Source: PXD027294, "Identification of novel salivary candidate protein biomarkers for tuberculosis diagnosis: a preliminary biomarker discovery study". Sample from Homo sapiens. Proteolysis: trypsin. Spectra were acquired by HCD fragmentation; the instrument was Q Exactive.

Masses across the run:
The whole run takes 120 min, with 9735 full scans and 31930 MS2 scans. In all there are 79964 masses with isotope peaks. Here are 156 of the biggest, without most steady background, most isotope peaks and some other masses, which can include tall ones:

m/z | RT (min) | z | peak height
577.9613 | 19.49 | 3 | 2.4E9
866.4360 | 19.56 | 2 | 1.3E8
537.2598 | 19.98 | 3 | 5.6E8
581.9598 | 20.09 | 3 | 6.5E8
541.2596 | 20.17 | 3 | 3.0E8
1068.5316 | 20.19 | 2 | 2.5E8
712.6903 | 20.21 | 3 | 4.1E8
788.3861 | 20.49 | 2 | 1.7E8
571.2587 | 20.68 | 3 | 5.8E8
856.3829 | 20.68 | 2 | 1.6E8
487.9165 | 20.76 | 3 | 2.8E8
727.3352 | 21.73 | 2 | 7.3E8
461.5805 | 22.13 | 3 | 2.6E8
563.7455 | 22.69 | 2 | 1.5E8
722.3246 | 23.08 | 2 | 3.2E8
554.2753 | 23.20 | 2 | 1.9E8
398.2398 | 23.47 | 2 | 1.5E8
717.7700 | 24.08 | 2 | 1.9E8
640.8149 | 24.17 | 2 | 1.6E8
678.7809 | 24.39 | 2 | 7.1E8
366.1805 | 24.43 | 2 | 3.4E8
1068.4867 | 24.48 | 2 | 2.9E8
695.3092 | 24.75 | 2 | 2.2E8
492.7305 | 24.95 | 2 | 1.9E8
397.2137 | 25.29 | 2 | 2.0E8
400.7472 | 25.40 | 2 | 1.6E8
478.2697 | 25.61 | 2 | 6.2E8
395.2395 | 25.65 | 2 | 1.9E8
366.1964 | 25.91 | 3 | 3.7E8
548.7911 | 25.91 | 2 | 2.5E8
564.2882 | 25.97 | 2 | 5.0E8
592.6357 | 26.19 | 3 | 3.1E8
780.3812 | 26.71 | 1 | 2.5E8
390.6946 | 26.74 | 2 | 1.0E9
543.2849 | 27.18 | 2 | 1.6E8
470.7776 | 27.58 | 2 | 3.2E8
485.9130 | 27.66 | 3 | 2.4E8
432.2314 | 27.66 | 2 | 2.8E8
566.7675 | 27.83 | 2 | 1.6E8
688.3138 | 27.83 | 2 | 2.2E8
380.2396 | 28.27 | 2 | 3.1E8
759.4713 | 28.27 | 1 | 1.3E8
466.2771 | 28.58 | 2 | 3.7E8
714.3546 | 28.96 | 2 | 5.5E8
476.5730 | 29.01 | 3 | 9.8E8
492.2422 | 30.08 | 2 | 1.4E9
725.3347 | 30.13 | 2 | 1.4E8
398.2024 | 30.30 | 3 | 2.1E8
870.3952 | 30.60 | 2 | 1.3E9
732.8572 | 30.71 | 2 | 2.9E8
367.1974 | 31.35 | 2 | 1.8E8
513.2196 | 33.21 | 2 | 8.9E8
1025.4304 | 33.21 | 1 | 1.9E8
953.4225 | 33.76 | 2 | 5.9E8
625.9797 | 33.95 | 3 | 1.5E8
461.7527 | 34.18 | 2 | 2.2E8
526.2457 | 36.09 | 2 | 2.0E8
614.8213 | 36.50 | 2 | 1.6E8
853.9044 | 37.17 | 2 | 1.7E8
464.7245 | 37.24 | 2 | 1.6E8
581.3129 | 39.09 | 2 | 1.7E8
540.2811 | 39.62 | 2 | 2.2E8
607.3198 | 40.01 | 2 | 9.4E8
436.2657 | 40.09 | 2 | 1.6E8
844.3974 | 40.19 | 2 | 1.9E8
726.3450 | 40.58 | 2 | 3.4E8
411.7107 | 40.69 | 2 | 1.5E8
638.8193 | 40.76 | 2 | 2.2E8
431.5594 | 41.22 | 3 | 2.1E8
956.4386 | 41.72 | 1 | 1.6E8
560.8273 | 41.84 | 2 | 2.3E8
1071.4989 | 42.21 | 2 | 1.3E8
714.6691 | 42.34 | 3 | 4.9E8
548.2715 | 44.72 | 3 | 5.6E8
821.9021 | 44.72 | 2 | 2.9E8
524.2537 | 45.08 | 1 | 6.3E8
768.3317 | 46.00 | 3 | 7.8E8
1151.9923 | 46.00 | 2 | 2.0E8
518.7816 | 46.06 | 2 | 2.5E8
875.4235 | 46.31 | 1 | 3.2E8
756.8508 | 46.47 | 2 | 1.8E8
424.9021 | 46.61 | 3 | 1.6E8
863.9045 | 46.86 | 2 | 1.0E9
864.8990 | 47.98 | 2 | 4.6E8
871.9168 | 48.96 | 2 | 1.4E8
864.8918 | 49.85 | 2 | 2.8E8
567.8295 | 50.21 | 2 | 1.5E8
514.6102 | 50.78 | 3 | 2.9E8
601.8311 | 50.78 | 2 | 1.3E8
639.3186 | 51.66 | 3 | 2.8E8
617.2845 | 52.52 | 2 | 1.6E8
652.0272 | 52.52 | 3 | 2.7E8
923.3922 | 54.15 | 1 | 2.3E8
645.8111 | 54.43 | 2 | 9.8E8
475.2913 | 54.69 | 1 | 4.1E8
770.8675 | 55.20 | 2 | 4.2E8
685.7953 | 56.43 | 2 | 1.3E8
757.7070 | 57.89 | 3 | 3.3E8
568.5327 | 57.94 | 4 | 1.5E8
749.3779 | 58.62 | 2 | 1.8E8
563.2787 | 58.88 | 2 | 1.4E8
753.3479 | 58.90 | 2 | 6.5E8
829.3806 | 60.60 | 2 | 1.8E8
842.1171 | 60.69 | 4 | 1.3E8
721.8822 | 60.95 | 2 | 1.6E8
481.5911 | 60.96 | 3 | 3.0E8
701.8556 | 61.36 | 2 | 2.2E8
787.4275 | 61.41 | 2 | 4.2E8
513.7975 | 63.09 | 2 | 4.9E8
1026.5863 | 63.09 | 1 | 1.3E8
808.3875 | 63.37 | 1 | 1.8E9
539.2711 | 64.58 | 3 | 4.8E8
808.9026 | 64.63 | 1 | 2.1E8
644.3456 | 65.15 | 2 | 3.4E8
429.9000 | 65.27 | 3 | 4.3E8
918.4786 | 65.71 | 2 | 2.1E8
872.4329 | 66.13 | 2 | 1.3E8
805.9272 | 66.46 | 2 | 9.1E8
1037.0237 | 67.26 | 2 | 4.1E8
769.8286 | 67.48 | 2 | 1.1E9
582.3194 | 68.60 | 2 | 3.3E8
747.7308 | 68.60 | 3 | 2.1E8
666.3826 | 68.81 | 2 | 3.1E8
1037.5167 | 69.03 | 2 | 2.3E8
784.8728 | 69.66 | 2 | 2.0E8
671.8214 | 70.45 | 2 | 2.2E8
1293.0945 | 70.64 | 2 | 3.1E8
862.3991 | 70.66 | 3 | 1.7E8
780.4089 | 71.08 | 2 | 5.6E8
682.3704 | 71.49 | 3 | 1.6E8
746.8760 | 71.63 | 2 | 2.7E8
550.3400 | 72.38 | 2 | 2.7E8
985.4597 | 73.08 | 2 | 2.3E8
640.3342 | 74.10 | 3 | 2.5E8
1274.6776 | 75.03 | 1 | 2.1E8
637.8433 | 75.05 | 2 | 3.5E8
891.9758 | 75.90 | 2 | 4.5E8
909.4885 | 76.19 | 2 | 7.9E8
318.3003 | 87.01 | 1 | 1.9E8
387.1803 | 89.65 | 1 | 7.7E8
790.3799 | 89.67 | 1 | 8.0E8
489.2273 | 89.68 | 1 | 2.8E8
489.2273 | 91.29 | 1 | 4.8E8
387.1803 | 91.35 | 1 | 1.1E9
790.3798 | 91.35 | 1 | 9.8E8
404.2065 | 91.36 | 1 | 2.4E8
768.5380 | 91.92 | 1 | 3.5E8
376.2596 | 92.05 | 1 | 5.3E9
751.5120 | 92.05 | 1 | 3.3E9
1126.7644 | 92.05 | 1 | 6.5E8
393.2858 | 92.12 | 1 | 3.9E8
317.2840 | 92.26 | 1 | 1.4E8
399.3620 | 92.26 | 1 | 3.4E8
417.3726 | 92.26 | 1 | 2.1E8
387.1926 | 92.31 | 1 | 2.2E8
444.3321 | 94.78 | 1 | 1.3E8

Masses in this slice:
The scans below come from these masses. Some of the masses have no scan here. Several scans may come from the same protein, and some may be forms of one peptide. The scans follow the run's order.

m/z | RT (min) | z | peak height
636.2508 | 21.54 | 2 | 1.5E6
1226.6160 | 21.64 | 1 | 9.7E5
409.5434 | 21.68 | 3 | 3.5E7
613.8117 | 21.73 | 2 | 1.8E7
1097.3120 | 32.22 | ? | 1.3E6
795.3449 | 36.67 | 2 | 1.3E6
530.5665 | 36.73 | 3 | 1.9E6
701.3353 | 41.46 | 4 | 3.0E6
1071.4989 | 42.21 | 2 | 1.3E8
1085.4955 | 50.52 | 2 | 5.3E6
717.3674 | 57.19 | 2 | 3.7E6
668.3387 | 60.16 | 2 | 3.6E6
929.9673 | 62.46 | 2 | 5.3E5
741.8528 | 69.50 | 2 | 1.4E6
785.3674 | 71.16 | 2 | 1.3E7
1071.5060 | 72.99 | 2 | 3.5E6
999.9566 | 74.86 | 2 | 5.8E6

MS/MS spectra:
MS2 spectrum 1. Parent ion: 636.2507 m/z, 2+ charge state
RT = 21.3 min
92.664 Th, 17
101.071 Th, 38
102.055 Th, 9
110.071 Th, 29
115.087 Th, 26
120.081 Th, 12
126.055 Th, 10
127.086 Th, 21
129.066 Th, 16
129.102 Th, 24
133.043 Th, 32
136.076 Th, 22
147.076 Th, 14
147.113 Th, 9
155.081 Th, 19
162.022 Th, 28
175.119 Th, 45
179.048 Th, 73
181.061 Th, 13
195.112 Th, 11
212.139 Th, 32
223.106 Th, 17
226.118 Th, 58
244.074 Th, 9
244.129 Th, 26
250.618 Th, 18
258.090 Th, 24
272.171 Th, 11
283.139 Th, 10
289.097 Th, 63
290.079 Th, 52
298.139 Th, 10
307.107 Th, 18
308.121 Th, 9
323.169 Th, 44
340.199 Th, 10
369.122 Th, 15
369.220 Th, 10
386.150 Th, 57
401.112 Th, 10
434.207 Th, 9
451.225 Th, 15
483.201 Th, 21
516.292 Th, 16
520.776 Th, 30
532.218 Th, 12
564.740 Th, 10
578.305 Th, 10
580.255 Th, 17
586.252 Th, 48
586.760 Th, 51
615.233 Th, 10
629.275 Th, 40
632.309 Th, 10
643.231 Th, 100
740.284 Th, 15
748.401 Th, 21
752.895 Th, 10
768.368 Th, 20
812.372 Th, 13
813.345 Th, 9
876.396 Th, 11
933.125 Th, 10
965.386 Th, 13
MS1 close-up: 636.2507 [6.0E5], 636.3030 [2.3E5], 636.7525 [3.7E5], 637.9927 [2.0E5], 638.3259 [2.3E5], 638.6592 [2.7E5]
Hits: {"C[+57.0215]PQPC[+57.0215]PPQQC[+57.0215]": "very high"}
From: Small proline-rich protein 2A (SPRR2A, P35326) (or a close relative)
Interpreted peaks:
mz,ion
101.071,immonium Q
133.043,a1
179.048,y1
258.090,b2
289.097,y2-H2O
290.079,y2-NH3
307.107,y2
323.169,internal PQP
369.122,b3-NH3
386.150,b3
483.201,b4
532.218,y4
580.255,internal PQPC[+57.0215]P
615.233,a5
629.275,y5
643.231,b5
740.284,b6
965.386,b8

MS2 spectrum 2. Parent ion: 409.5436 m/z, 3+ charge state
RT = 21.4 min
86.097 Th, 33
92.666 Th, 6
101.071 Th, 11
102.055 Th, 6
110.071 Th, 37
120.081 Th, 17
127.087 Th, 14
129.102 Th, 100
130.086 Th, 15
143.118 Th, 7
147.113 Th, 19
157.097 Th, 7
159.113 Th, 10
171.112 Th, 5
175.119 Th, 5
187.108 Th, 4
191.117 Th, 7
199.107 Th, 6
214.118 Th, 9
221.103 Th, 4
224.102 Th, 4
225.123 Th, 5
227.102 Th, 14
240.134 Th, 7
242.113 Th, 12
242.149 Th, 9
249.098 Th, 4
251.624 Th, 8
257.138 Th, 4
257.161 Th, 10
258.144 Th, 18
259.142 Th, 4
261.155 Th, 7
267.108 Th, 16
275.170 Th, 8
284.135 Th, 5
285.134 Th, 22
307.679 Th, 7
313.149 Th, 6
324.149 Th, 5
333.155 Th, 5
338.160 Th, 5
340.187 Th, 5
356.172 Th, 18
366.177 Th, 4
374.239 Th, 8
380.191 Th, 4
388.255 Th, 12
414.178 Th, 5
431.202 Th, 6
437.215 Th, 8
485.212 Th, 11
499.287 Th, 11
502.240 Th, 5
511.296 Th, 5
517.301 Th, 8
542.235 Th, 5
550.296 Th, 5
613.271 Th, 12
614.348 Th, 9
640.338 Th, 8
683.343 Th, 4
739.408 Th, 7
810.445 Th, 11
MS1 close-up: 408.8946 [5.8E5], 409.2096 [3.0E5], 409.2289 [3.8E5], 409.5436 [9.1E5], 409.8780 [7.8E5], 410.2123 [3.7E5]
Hits: {"AFHEQPELQK": "very high"}
From: Cystatin-S (CST4, P01036) (or a close relative)
Interpreted peaks:
mz,ion
86.097,immonium L/I
101.071,immonium Q
102.055,immonium E
110.071,immonium H
120.081,immonium F
129.102,y1-H2O
130.086,y1-NH3
147.113,y1
191.117,a2
257.161,y2-H2O
258.144,y2-NH3
275.170,y2
307.679,y5++
338.160,b3-H2O
340.187,internal PEL
356.172,b3
388.255,y3
414.178,internal FHE
485.212,b4
499.287,y4-H2O
517.301,y4
542.235,internal FHEQ
613.271,b5
614.348,y5

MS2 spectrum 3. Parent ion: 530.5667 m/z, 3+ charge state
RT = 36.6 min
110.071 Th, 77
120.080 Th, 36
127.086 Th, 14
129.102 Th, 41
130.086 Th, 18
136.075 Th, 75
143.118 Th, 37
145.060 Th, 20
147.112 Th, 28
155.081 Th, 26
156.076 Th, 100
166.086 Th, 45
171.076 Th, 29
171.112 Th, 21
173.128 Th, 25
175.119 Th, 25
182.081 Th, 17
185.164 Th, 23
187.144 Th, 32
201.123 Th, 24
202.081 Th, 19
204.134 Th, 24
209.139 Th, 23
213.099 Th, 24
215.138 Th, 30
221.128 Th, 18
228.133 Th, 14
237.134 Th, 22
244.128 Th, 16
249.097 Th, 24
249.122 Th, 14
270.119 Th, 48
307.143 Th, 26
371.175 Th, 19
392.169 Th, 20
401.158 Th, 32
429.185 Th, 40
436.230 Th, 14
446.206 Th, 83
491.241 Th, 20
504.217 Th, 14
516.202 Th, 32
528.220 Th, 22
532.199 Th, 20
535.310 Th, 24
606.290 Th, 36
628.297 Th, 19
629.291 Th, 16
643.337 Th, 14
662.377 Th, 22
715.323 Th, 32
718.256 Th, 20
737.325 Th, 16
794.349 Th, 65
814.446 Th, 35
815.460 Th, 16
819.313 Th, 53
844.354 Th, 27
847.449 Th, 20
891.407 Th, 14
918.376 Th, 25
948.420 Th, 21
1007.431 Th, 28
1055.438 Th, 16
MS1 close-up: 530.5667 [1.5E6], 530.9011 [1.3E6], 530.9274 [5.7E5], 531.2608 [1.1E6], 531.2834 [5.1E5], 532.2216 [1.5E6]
Hits: {"SGVYQHVTGEMMGGH": "very high"}
From: Cathepsin B (CTSB, P07858)
Interpreted peaks:
mz,ion
110.071,immonium H
136.075,immonium Y
145.060,b2
156.076,y1
213.099,y2
244.128,b3
270.119,y3
401.158,y4
429.185,internal YQH
528.220,y10++
532.199,y5
718.256,y7
819.313,y8
918.376,y9
1055.438,y10

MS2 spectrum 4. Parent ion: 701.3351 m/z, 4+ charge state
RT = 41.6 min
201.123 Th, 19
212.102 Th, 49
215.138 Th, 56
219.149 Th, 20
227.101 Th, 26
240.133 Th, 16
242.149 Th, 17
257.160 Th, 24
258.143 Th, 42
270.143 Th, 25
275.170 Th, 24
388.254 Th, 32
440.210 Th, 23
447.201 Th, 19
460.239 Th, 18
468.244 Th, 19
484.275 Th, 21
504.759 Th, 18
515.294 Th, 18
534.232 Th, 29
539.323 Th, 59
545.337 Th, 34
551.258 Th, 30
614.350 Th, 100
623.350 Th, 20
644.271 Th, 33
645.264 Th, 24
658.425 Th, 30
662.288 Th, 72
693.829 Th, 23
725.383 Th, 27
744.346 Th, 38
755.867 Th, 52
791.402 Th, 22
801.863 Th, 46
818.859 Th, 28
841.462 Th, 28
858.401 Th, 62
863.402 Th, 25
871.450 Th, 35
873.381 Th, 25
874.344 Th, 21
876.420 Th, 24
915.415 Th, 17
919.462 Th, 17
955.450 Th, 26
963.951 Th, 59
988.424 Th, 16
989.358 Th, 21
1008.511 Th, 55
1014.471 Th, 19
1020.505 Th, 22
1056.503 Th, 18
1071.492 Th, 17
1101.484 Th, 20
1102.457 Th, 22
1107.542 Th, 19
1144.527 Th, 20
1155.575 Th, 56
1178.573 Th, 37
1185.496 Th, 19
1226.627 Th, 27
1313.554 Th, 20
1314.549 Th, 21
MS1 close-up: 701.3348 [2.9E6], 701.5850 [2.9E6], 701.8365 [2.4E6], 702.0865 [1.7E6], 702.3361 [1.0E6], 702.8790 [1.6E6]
Relative to scan 2, this peptide measures about 1575.70 Da heavier. Recurring here: that scan's y2, y3 and y5.
Hits: {"TIC[+57.0215]TK[+57.0215]SQPNLDTC[+57.0215]AFHEQPELQK": "moderate"}
From: Cystatin-S (CST4, P01036) (or a close relative), if the peptide is right
Interpreted peaks:
mz,ion
212.102,internal PN
215.138,b2
227.101,internal PE
242.149,internal LQ
257.160,y2-H2O
258.143,y2-NH3
275.170,y2
388.254,y3
440.210,internal PNLD
447.201,internal C[+57.0215]TK[+57.0215]
468.244,internal QPEL
504.759,y8++
534.232,internal C[+57.0215]TK[+57.0215]S
614.350,y5
693.829,y11++
725.383,y6-NH3
744.346,y12++
801.863,y13++
858.401,y14++
863.402,y21+++
871.450,y7
876.420,b7
915.415,y15++
955.450,b8-H2O
963.951,y16++
1008.511,y8
1071.492,y18++
1155.575,y9
1226.627,y10

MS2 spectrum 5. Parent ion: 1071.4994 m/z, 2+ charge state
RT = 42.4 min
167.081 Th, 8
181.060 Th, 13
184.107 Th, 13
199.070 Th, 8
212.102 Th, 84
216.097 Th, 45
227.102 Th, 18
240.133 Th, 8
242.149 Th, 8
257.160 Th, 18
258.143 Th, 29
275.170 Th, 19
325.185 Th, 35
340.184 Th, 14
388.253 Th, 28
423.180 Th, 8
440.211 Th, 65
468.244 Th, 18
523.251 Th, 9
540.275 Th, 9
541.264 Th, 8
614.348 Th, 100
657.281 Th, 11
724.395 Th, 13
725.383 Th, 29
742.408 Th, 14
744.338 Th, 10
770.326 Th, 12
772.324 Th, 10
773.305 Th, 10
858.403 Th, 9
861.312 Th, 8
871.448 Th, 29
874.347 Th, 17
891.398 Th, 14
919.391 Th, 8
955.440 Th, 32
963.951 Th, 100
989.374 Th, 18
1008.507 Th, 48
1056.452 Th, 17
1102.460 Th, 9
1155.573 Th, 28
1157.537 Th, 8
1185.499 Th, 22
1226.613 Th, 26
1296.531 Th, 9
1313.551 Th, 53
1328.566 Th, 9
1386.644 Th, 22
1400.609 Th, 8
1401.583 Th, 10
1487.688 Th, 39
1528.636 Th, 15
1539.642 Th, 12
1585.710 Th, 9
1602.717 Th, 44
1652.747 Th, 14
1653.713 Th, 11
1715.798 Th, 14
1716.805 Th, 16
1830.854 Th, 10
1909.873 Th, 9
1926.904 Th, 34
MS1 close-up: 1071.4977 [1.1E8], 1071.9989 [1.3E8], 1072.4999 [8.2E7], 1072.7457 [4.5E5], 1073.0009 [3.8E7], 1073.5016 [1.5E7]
Against scan 2, this peptide measures about 915.38 Da heavier. Shared peaks include that scan's y2, y3 and y5. Shifted by that mass: scan 2's b5 to 1528.636 (b13 here).
Hits: {"SQPNLDTC[+57.0215]AFHEQPELQK": "very high"}
From: Cystatin-S (CST4, P01036) (or a close relative)
Interpreted peaks:
mz,ion
184.107,internal PN-CO
199.070,b2-NH3
212.102,internal PN
216.097,b2
227.102,internal PE
242.149,internal LQ
257.160,y2-H2O
258.143,y2-NH3
275.170,y2
325.185,internal PNL
340.184,internal PEL
388.253,y3
440.211,internal PNLD
468.244,internal QPEL
523.251,b5-NH3
540.275,b5
614.348,y5
724.395,y6-H2O
725.383,y6-NH3
742.408,y6
858.403,y14++
871.448,y7
955.440,y16-NH3++
963.951,y16++
1008.507,y8
1155.573,y9
1226.613,y10
1386.644,y11
1487.688,y12
1528.636,b13
1602.717,y13
1715.798,y14
1716.805,y14 iso1
1909.873,y16-NH3
1926.904,y16

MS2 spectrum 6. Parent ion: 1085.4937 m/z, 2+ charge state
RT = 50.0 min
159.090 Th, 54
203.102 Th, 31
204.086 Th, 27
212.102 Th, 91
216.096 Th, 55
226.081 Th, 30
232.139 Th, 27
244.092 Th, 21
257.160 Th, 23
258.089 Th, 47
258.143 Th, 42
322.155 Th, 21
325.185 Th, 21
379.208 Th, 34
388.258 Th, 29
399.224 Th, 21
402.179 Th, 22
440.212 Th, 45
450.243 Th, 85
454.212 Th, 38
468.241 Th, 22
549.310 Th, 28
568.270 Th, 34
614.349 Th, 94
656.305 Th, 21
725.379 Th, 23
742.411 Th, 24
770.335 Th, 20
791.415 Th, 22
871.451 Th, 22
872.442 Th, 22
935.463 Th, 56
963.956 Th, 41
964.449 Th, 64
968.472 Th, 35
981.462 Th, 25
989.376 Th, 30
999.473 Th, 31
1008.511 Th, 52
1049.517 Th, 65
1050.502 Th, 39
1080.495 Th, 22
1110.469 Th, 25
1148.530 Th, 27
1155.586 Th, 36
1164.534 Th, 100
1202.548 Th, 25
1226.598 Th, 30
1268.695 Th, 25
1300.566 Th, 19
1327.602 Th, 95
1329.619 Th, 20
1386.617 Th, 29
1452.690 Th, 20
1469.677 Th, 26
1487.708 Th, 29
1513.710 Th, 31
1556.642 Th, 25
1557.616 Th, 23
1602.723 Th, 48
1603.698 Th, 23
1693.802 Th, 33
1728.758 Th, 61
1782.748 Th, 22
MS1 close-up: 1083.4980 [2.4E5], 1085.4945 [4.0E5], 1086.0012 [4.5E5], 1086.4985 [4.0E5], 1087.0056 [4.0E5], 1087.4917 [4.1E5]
Compared with scan 5, this peptide measures about 27.99 Da heavier. Recurring here: that scan's y6, y7, y8, y9, y10, y12, y13 and y16++. Shifted by that mass: that scan's b2 to 244.092, b5 to 568.270, b13 to 1556.642.
Hits: {"S[+27.9949]QPNLDTC[+57.0215]AFHEQPELQK": "moderate", "[+27.9949]-SQPNLDTC[+57.0215]AFHEQPELQK": "very low"}
From: Cystatin-S (CST4, P01036) (or a close relative)
Interpreted peaks, taking the likeliest candidate:
mz,ion
216.096,a2
226.081,b2-H2O
244.092,b2
257.160,y2-H2O
258.143,y2-NH3
325.185,internal PNL
388.258,y3
440.212,internal PNLD
568.270,b5
614.349,y5
725.379,y6-NH3
742.411,y6
871.451,y7
963.956,y16++
1008.511,y8
1155.586,y9
1226.598,y10
1469.677,y12-H2O
1487.708,y12
1556.642,b13
1602.723,y13
1782.748,b15

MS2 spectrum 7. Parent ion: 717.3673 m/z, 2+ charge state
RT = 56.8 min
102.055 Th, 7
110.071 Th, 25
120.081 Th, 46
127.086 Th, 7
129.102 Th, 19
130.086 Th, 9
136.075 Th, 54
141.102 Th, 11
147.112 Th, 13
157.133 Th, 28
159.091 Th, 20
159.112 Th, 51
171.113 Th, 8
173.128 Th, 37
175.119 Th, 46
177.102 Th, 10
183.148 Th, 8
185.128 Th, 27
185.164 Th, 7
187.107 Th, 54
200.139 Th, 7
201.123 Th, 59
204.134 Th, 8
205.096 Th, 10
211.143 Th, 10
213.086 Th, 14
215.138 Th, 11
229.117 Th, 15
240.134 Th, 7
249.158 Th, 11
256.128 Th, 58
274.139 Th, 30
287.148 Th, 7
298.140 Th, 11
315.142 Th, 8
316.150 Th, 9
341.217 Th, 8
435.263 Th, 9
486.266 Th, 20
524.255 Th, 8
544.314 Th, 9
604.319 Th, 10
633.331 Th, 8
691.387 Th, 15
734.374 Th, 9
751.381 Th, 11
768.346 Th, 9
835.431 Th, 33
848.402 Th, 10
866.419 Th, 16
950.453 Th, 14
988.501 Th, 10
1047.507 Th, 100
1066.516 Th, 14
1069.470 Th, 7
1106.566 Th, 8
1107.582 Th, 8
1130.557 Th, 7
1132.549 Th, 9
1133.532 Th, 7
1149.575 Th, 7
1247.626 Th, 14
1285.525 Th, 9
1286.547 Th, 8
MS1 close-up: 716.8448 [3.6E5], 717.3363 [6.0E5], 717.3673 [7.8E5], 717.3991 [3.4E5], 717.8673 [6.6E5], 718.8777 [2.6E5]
Hits: {"SVSLPDTTFPVDR": "very high"}
From: Olfactomedin-4 (OLFM4, Q6UX06)
Interpreted peaks:
mz,ion
120.081,immonium F
159.112,a2
173.128,internal SL-CO
175.119,y1
183.148,internal LP-CO
187.107,b2
201.123,internal SL
211.143,internal LP
213.086,internal PD
256.128,b3-H2O
274.139,b3
486.266,y4
524.255,y9++
633.331,y5
734.374,y6
835.431,y7
950.453,y8
1047.507,y9
1247.626,y11

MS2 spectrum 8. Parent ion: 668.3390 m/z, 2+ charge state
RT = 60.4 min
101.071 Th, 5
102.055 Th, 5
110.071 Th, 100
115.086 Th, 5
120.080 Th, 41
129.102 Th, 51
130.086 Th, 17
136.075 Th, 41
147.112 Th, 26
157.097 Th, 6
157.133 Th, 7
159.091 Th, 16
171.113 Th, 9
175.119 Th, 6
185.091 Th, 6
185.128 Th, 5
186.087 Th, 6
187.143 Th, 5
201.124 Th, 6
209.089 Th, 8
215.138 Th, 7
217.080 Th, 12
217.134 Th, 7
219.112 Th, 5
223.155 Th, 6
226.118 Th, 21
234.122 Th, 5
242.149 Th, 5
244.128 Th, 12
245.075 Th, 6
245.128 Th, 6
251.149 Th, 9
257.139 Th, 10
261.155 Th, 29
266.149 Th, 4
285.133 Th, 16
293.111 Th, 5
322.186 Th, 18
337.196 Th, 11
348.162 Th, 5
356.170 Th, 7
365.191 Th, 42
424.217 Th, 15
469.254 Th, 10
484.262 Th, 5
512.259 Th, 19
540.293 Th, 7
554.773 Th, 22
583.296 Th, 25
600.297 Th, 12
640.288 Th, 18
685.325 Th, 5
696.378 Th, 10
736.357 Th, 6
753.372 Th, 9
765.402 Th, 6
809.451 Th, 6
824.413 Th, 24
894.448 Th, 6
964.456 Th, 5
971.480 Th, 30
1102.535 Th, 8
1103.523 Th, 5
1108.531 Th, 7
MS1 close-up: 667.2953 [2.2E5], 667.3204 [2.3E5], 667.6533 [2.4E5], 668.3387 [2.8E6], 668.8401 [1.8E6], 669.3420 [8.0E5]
Hits: {"[+43.0058]-ALHFAISEYNK": "high"}
From: Cystatin-S (CST4, P01036) (or a close relative)
Interpreted peaks:
mz,ion
102.055,immonium E
110.071,immonium H
120.080,immonium F
129.102,y1-H2O
130.086,y1-NH3
136.075,immonium Y
147.112,y1
157.133,internal AI-CO
185.128,internal AI
201.124,internal IS
217.080,internal SE
219.112,internal FA
223.155,internal LH-CO
244.128,y2-NH3
251.149,internal LH
257.139,internal HF-CO
261.155,y2
285.133,internal HF
293.111,internal EY
337.196,a3
356.170,internal HFA
365.191,b3
424.217,y3
469.254,internal LHFA
484.262,a4
512.259,b4
554.773,y9++
583.296,b5
640.288,y5
696.378,b6
736.357,y6-NH3
753.372,y6
765.402,b7-H2O
824.413,y7
894.448,b8-H2O
971.480,y8
1108.531,y9

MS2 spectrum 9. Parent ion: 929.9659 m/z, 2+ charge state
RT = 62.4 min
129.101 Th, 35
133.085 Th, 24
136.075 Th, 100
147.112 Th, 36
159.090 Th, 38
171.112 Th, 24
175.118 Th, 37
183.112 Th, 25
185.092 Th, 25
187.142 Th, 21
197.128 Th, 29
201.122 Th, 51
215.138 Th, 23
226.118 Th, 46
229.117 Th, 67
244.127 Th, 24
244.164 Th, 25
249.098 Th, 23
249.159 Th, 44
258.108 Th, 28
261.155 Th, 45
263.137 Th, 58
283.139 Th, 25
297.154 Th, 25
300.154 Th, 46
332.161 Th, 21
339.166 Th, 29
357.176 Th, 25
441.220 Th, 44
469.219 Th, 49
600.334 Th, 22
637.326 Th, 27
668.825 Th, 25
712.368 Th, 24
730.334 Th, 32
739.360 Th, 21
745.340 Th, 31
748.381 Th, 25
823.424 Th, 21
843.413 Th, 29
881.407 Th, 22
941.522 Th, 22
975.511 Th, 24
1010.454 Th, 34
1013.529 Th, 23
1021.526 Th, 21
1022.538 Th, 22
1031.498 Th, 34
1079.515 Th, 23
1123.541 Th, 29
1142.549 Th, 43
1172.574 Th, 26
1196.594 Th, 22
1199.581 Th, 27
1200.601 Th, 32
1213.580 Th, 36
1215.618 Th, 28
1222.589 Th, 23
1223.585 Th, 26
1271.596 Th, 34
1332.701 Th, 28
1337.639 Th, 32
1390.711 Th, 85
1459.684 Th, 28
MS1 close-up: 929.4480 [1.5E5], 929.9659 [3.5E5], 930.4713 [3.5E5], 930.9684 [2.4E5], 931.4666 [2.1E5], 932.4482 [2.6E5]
Hits: {"PSFHPLSDELVNYVNK": "very high"}
From: Cathepsin B (CTSB, P07858)
Interpreted peaks:
mz,ion
129.101,y1-H2O
136.075,immonium Y
147.112,y1
185.092,b2
244.127,y2-NH3
261.155,y2
332.161,b3
441.220,a4
469.219,b4
637.326,y5
668.825,b12++
748.381,b7-H2O
881.407,b8
1010.454,b9
1123.541,b10
1222.589,b11
1223.585,b11 iso1
1390.711,y12

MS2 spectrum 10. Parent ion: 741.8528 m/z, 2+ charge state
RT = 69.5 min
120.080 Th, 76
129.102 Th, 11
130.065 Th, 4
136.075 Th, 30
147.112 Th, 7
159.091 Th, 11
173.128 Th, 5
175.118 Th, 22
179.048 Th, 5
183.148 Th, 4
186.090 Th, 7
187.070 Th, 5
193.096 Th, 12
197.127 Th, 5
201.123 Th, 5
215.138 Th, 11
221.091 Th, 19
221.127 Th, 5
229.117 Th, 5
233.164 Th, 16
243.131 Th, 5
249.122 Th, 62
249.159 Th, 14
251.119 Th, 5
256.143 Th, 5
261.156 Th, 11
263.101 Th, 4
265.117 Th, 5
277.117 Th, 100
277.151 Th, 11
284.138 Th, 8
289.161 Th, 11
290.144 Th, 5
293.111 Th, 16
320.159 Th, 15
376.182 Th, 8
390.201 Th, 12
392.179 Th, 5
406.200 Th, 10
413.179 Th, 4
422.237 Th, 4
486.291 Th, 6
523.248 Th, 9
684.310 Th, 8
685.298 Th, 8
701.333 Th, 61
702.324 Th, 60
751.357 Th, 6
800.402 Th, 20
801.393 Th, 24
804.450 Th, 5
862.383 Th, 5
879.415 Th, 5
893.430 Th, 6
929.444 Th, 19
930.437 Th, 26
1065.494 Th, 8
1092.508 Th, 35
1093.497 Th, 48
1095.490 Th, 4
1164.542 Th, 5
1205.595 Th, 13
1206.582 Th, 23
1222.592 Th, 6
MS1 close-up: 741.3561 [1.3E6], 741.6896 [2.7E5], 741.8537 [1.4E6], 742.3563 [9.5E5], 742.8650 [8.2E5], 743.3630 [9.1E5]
Hits: {"FEIYEVPWEDR": "high"}
From: Cystatin-S (CST4, P01036)
Interpreted peaks:
mz,ion
120.080,immonium F
136.075,immonium Y
159.091,immonium W
175.118,y1
197.127,internal VP
201.123,internal EV-CO
229.117,internal EV
249.122,a2
256.143,internal PW-CO
277.117,b2
284.138,internal PW
290.144,y2
390.201,b3
406.200,internal EIY
413.179,internal PWE
684.310,y5-H2O
685.298,y5-NH3
702.324,y5
801.393,y6
930.437,y7
1093.497,y8
1206.582,y9

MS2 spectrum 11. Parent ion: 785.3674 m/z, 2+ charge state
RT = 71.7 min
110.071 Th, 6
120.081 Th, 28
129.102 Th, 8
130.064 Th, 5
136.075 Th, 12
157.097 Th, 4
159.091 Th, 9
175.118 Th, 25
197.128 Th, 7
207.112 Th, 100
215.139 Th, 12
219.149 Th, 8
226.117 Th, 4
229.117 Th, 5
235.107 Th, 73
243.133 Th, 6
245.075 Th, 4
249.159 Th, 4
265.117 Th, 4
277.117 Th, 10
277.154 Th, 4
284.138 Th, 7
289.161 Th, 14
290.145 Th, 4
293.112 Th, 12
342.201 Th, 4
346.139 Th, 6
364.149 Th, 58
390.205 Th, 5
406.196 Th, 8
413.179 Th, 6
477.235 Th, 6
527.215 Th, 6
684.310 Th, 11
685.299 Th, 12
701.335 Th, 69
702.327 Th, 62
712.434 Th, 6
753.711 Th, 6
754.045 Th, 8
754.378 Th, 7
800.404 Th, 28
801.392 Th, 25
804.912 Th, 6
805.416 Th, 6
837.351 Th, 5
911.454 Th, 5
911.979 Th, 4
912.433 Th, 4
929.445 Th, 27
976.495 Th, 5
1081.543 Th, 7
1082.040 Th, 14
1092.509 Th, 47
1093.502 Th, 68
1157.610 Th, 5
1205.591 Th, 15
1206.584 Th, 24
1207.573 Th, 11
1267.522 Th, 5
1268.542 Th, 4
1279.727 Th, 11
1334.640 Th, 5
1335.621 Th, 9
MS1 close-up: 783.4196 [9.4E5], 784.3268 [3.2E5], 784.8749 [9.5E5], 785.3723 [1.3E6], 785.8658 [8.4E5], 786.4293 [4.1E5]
Against scan 10, this peptide measures about 87.03 Da heavier. Recurring here: scan 10's y1, y2, y5, y6, y8 and y9. Shifted by that mass: that scan's b2 to 364.149 (b3 here), b3 to 477.235 (b4 here).
Hits: {"SFEIYEVPWEDR": "very high"}
From: Cystatin-S (CST4, P01036)
Interpreted peaks:
mz,ion
120.081,immonium F
136.075,immonium Y
159.091,immonium W
175.118,y1
197.128,internal VP
207.112,a2
215.139,internal EI-CO
229.117,internal EV
235.107,b2
243.133,internal EI
245.075,internal ED
249.159,internal IY-CO
265.117,internal YE-CO
277.117,internal FE
277.154,internal IY
284.138,internal PW
290.145,y2
293.112,internal YE
346.139,b3-H2O
364.149,b3
390.205,internal FEI
406.196,internal EIY
413.179,internal PWE
477.235,b4
684.310,y5-H2O
685.299,y5-NH3
702.327,y5
801.392,y6
912.433,y7-H2O
1093.502,y8
1206.584,y9
1335.621,y10

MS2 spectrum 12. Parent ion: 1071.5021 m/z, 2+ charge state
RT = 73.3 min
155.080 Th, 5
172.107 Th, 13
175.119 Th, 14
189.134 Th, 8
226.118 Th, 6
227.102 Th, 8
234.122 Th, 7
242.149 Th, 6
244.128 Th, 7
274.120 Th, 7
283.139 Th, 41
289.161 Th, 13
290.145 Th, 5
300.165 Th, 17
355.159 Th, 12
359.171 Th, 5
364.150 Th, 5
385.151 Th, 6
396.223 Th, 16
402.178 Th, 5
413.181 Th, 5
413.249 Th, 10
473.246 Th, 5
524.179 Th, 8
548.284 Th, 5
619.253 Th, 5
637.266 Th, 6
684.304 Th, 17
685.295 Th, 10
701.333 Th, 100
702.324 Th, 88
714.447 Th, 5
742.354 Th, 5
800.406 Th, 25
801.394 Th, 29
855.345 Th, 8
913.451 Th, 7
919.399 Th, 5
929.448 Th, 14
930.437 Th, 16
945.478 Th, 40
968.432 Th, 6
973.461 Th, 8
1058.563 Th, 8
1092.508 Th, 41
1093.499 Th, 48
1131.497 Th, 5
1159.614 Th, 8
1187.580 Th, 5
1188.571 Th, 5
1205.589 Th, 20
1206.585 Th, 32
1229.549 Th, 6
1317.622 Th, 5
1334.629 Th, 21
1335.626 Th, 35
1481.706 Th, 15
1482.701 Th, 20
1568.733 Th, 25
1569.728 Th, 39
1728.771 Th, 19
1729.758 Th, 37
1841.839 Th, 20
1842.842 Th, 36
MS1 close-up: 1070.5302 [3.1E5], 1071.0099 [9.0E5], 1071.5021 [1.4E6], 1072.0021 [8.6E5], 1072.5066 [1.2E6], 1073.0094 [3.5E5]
Against scan 11, this peptide measures about 572.27 Da heavier. Recurring here: scan 11's y1, y2, y5, y6, y8, y9 and y10.
Hits: {"K[+43.0058]QLC[+57.0215]SFEIYEVPWEDR": "moderate", "[+43.0058]-KQLC[+57.0215]SFEIYEVPWEDR": "very low"}
From: Cystatin-S (CST4, P01036)
Interpreted peaks, taking the likeliest candidate:
mz,ion
175.119,y1
242.149,internal QL
283.139,b2-NH3
290.145,y2
300.165,b2
364.150,internal SFE
396.223,b3-NH3
413.181,internal PWE
413.249,b3
524.179,internal C[+57.0215]SFE
684.304,y5-H2O
685.295,y5-NH3
702.324,y5
801.394,y6
919.399,b7-NH3
930.437,y7
1093.499,y8
1188.571,y9-H2O
1206.585,y9
1317.622,y10-H2O
1335.626,y10
1482.701,y11
1569.728,y12
1729.758,y13
1842.842,y14

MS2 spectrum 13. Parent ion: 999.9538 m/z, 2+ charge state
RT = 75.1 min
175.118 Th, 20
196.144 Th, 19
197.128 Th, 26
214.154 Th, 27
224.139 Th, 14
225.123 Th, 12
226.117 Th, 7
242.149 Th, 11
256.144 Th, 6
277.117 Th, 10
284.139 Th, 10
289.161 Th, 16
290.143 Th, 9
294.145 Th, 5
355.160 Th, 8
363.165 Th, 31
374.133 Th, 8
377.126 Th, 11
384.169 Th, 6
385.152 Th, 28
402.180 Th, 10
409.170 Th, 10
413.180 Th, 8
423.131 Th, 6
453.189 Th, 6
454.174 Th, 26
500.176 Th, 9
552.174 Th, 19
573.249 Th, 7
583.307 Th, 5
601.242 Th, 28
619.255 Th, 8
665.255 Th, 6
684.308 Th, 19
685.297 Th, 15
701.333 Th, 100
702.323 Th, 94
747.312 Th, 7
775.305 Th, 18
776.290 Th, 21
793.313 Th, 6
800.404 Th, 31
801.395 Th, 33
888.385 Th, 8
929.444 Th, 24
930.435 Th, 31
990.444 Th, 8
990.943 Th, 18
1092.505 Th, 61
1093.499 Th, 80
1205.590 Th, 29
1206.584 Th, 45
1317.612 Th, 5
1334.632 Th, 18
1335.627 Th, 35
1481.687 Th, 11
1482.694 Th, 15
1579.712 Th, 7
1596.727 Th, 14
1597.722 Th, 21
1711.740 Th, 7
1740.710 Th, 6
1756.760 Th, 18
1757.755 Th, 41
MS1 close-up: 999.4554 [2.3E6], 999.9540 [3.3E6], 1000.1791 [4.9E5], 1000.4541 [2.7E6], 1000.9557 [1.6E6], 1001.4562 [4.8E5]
Compared with scan 11, the neutral mass is about 429.17 Da heavier. Shared peaks include that scan's y1, y2, y5, y6, y8, y9 and y10.
Hits: {"QLC[+57.0215]S[+27.9949]FEIYEVPWEDR": "high"}
From: Cystatin-S (CST4, P01036)
Interpreted peaks:
mz,ion
175.118,y1
197.128,internal VP
214.154,a2
224.139,b2-H2O
225.123,b2-NH3
242.149,b2
256.144,internal PW-CO
277.117,internal FE
284.139,internal PW
290.143,y2
384.169,b3-H2O
385.152,b3-NH3
402.180,b3
552.174,internal C[+57.0215]S[+27.9949]FE
684.308,y5-H2O
685.297,y5-NH3
702.323,y5
775.305,b6-H2O
776.290,b6-NH3
801.395,y6
930.435,y7
990.943,parent-H2O++
1093.499,y8
1206.584,y9
1317.612,y10-H2O
1335.627,y10
1482.694,y11
1579.712,y12-H2O
1597.722,y12
1757.755,y13

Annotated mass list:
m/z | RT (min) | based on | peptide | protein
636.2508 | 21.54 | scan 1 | C[+57.0215]PQPC[+57.0215]PPQQC[+57.0215] | SPRR2A (or a close relative)
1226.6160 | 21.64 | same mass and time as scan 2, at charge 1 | AFHEQPELQK | CST4 (or a close relative)
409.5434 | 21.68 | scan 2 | AFHEQPELQK | CST4 (or a close relative)
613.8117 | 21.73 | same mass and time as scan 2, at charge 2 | AFHEQPELQK | CST4 (or a close relative)
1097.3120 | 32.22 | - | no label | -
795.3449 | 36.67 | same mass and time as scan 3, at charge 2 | SGVYQHVTGEMMGGH | CTSB
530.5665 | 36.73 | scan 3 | SGVYQHVTGEMMGGH | CTSB
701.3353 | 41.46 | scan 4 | TIC[+57.0215]TK[+57.0215]SQPNLDTC[+57.0215]AFHEQPELQK (uncertain) | CST4 (or a close relative), if the peptide is right
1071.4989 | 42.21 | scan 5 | SQPNLDTC[+57.0215]AFHEQPELQK | CST4 (or a close relative)
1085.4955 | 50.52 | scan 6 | S[+27.9949]QPNLDTC[+57.0215]AFHEQPELQK (site uncertain) | CST4 (or a close relative)
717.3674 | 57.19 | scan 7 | SVSLPDTTFPVDR | OLFM4
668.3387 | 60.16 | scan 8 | [+43.0058]-ALHFAISEYNK | CST4 (or a close relative)
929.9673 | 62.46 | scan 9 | PSFHPLSDELVNYVNK | CTSB
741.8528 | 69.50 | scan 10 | FEIYEVPWEDR | CST4
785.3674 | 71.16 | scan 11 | SFEIYEVPWEDR | CST4
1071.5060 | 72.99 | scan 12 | K[+43.0058]QLC[+57.0215]SFEIYEVPWEDR (site uncertain) | CST4
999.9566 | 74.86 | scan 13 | QLC[+57.0215]S[+27.9949]FEIYEVPWEDR | CST4

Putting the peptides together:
- Scans 2, 5, 6, 8, 10, 11, 12 and 13: 7 peptides of Cystatin-S (CST4, P01036). These scans cover residues 47-57 and 97-130 of its 141 residues. 3 of the peptides could also come from a close relative. Scan 4 may belong here too.
- Scans 3 and 9: 2 peptides of Cathepsin B (CTSB, P07858). These scans cover residues 21-36 and 264-278 of its 339 residues.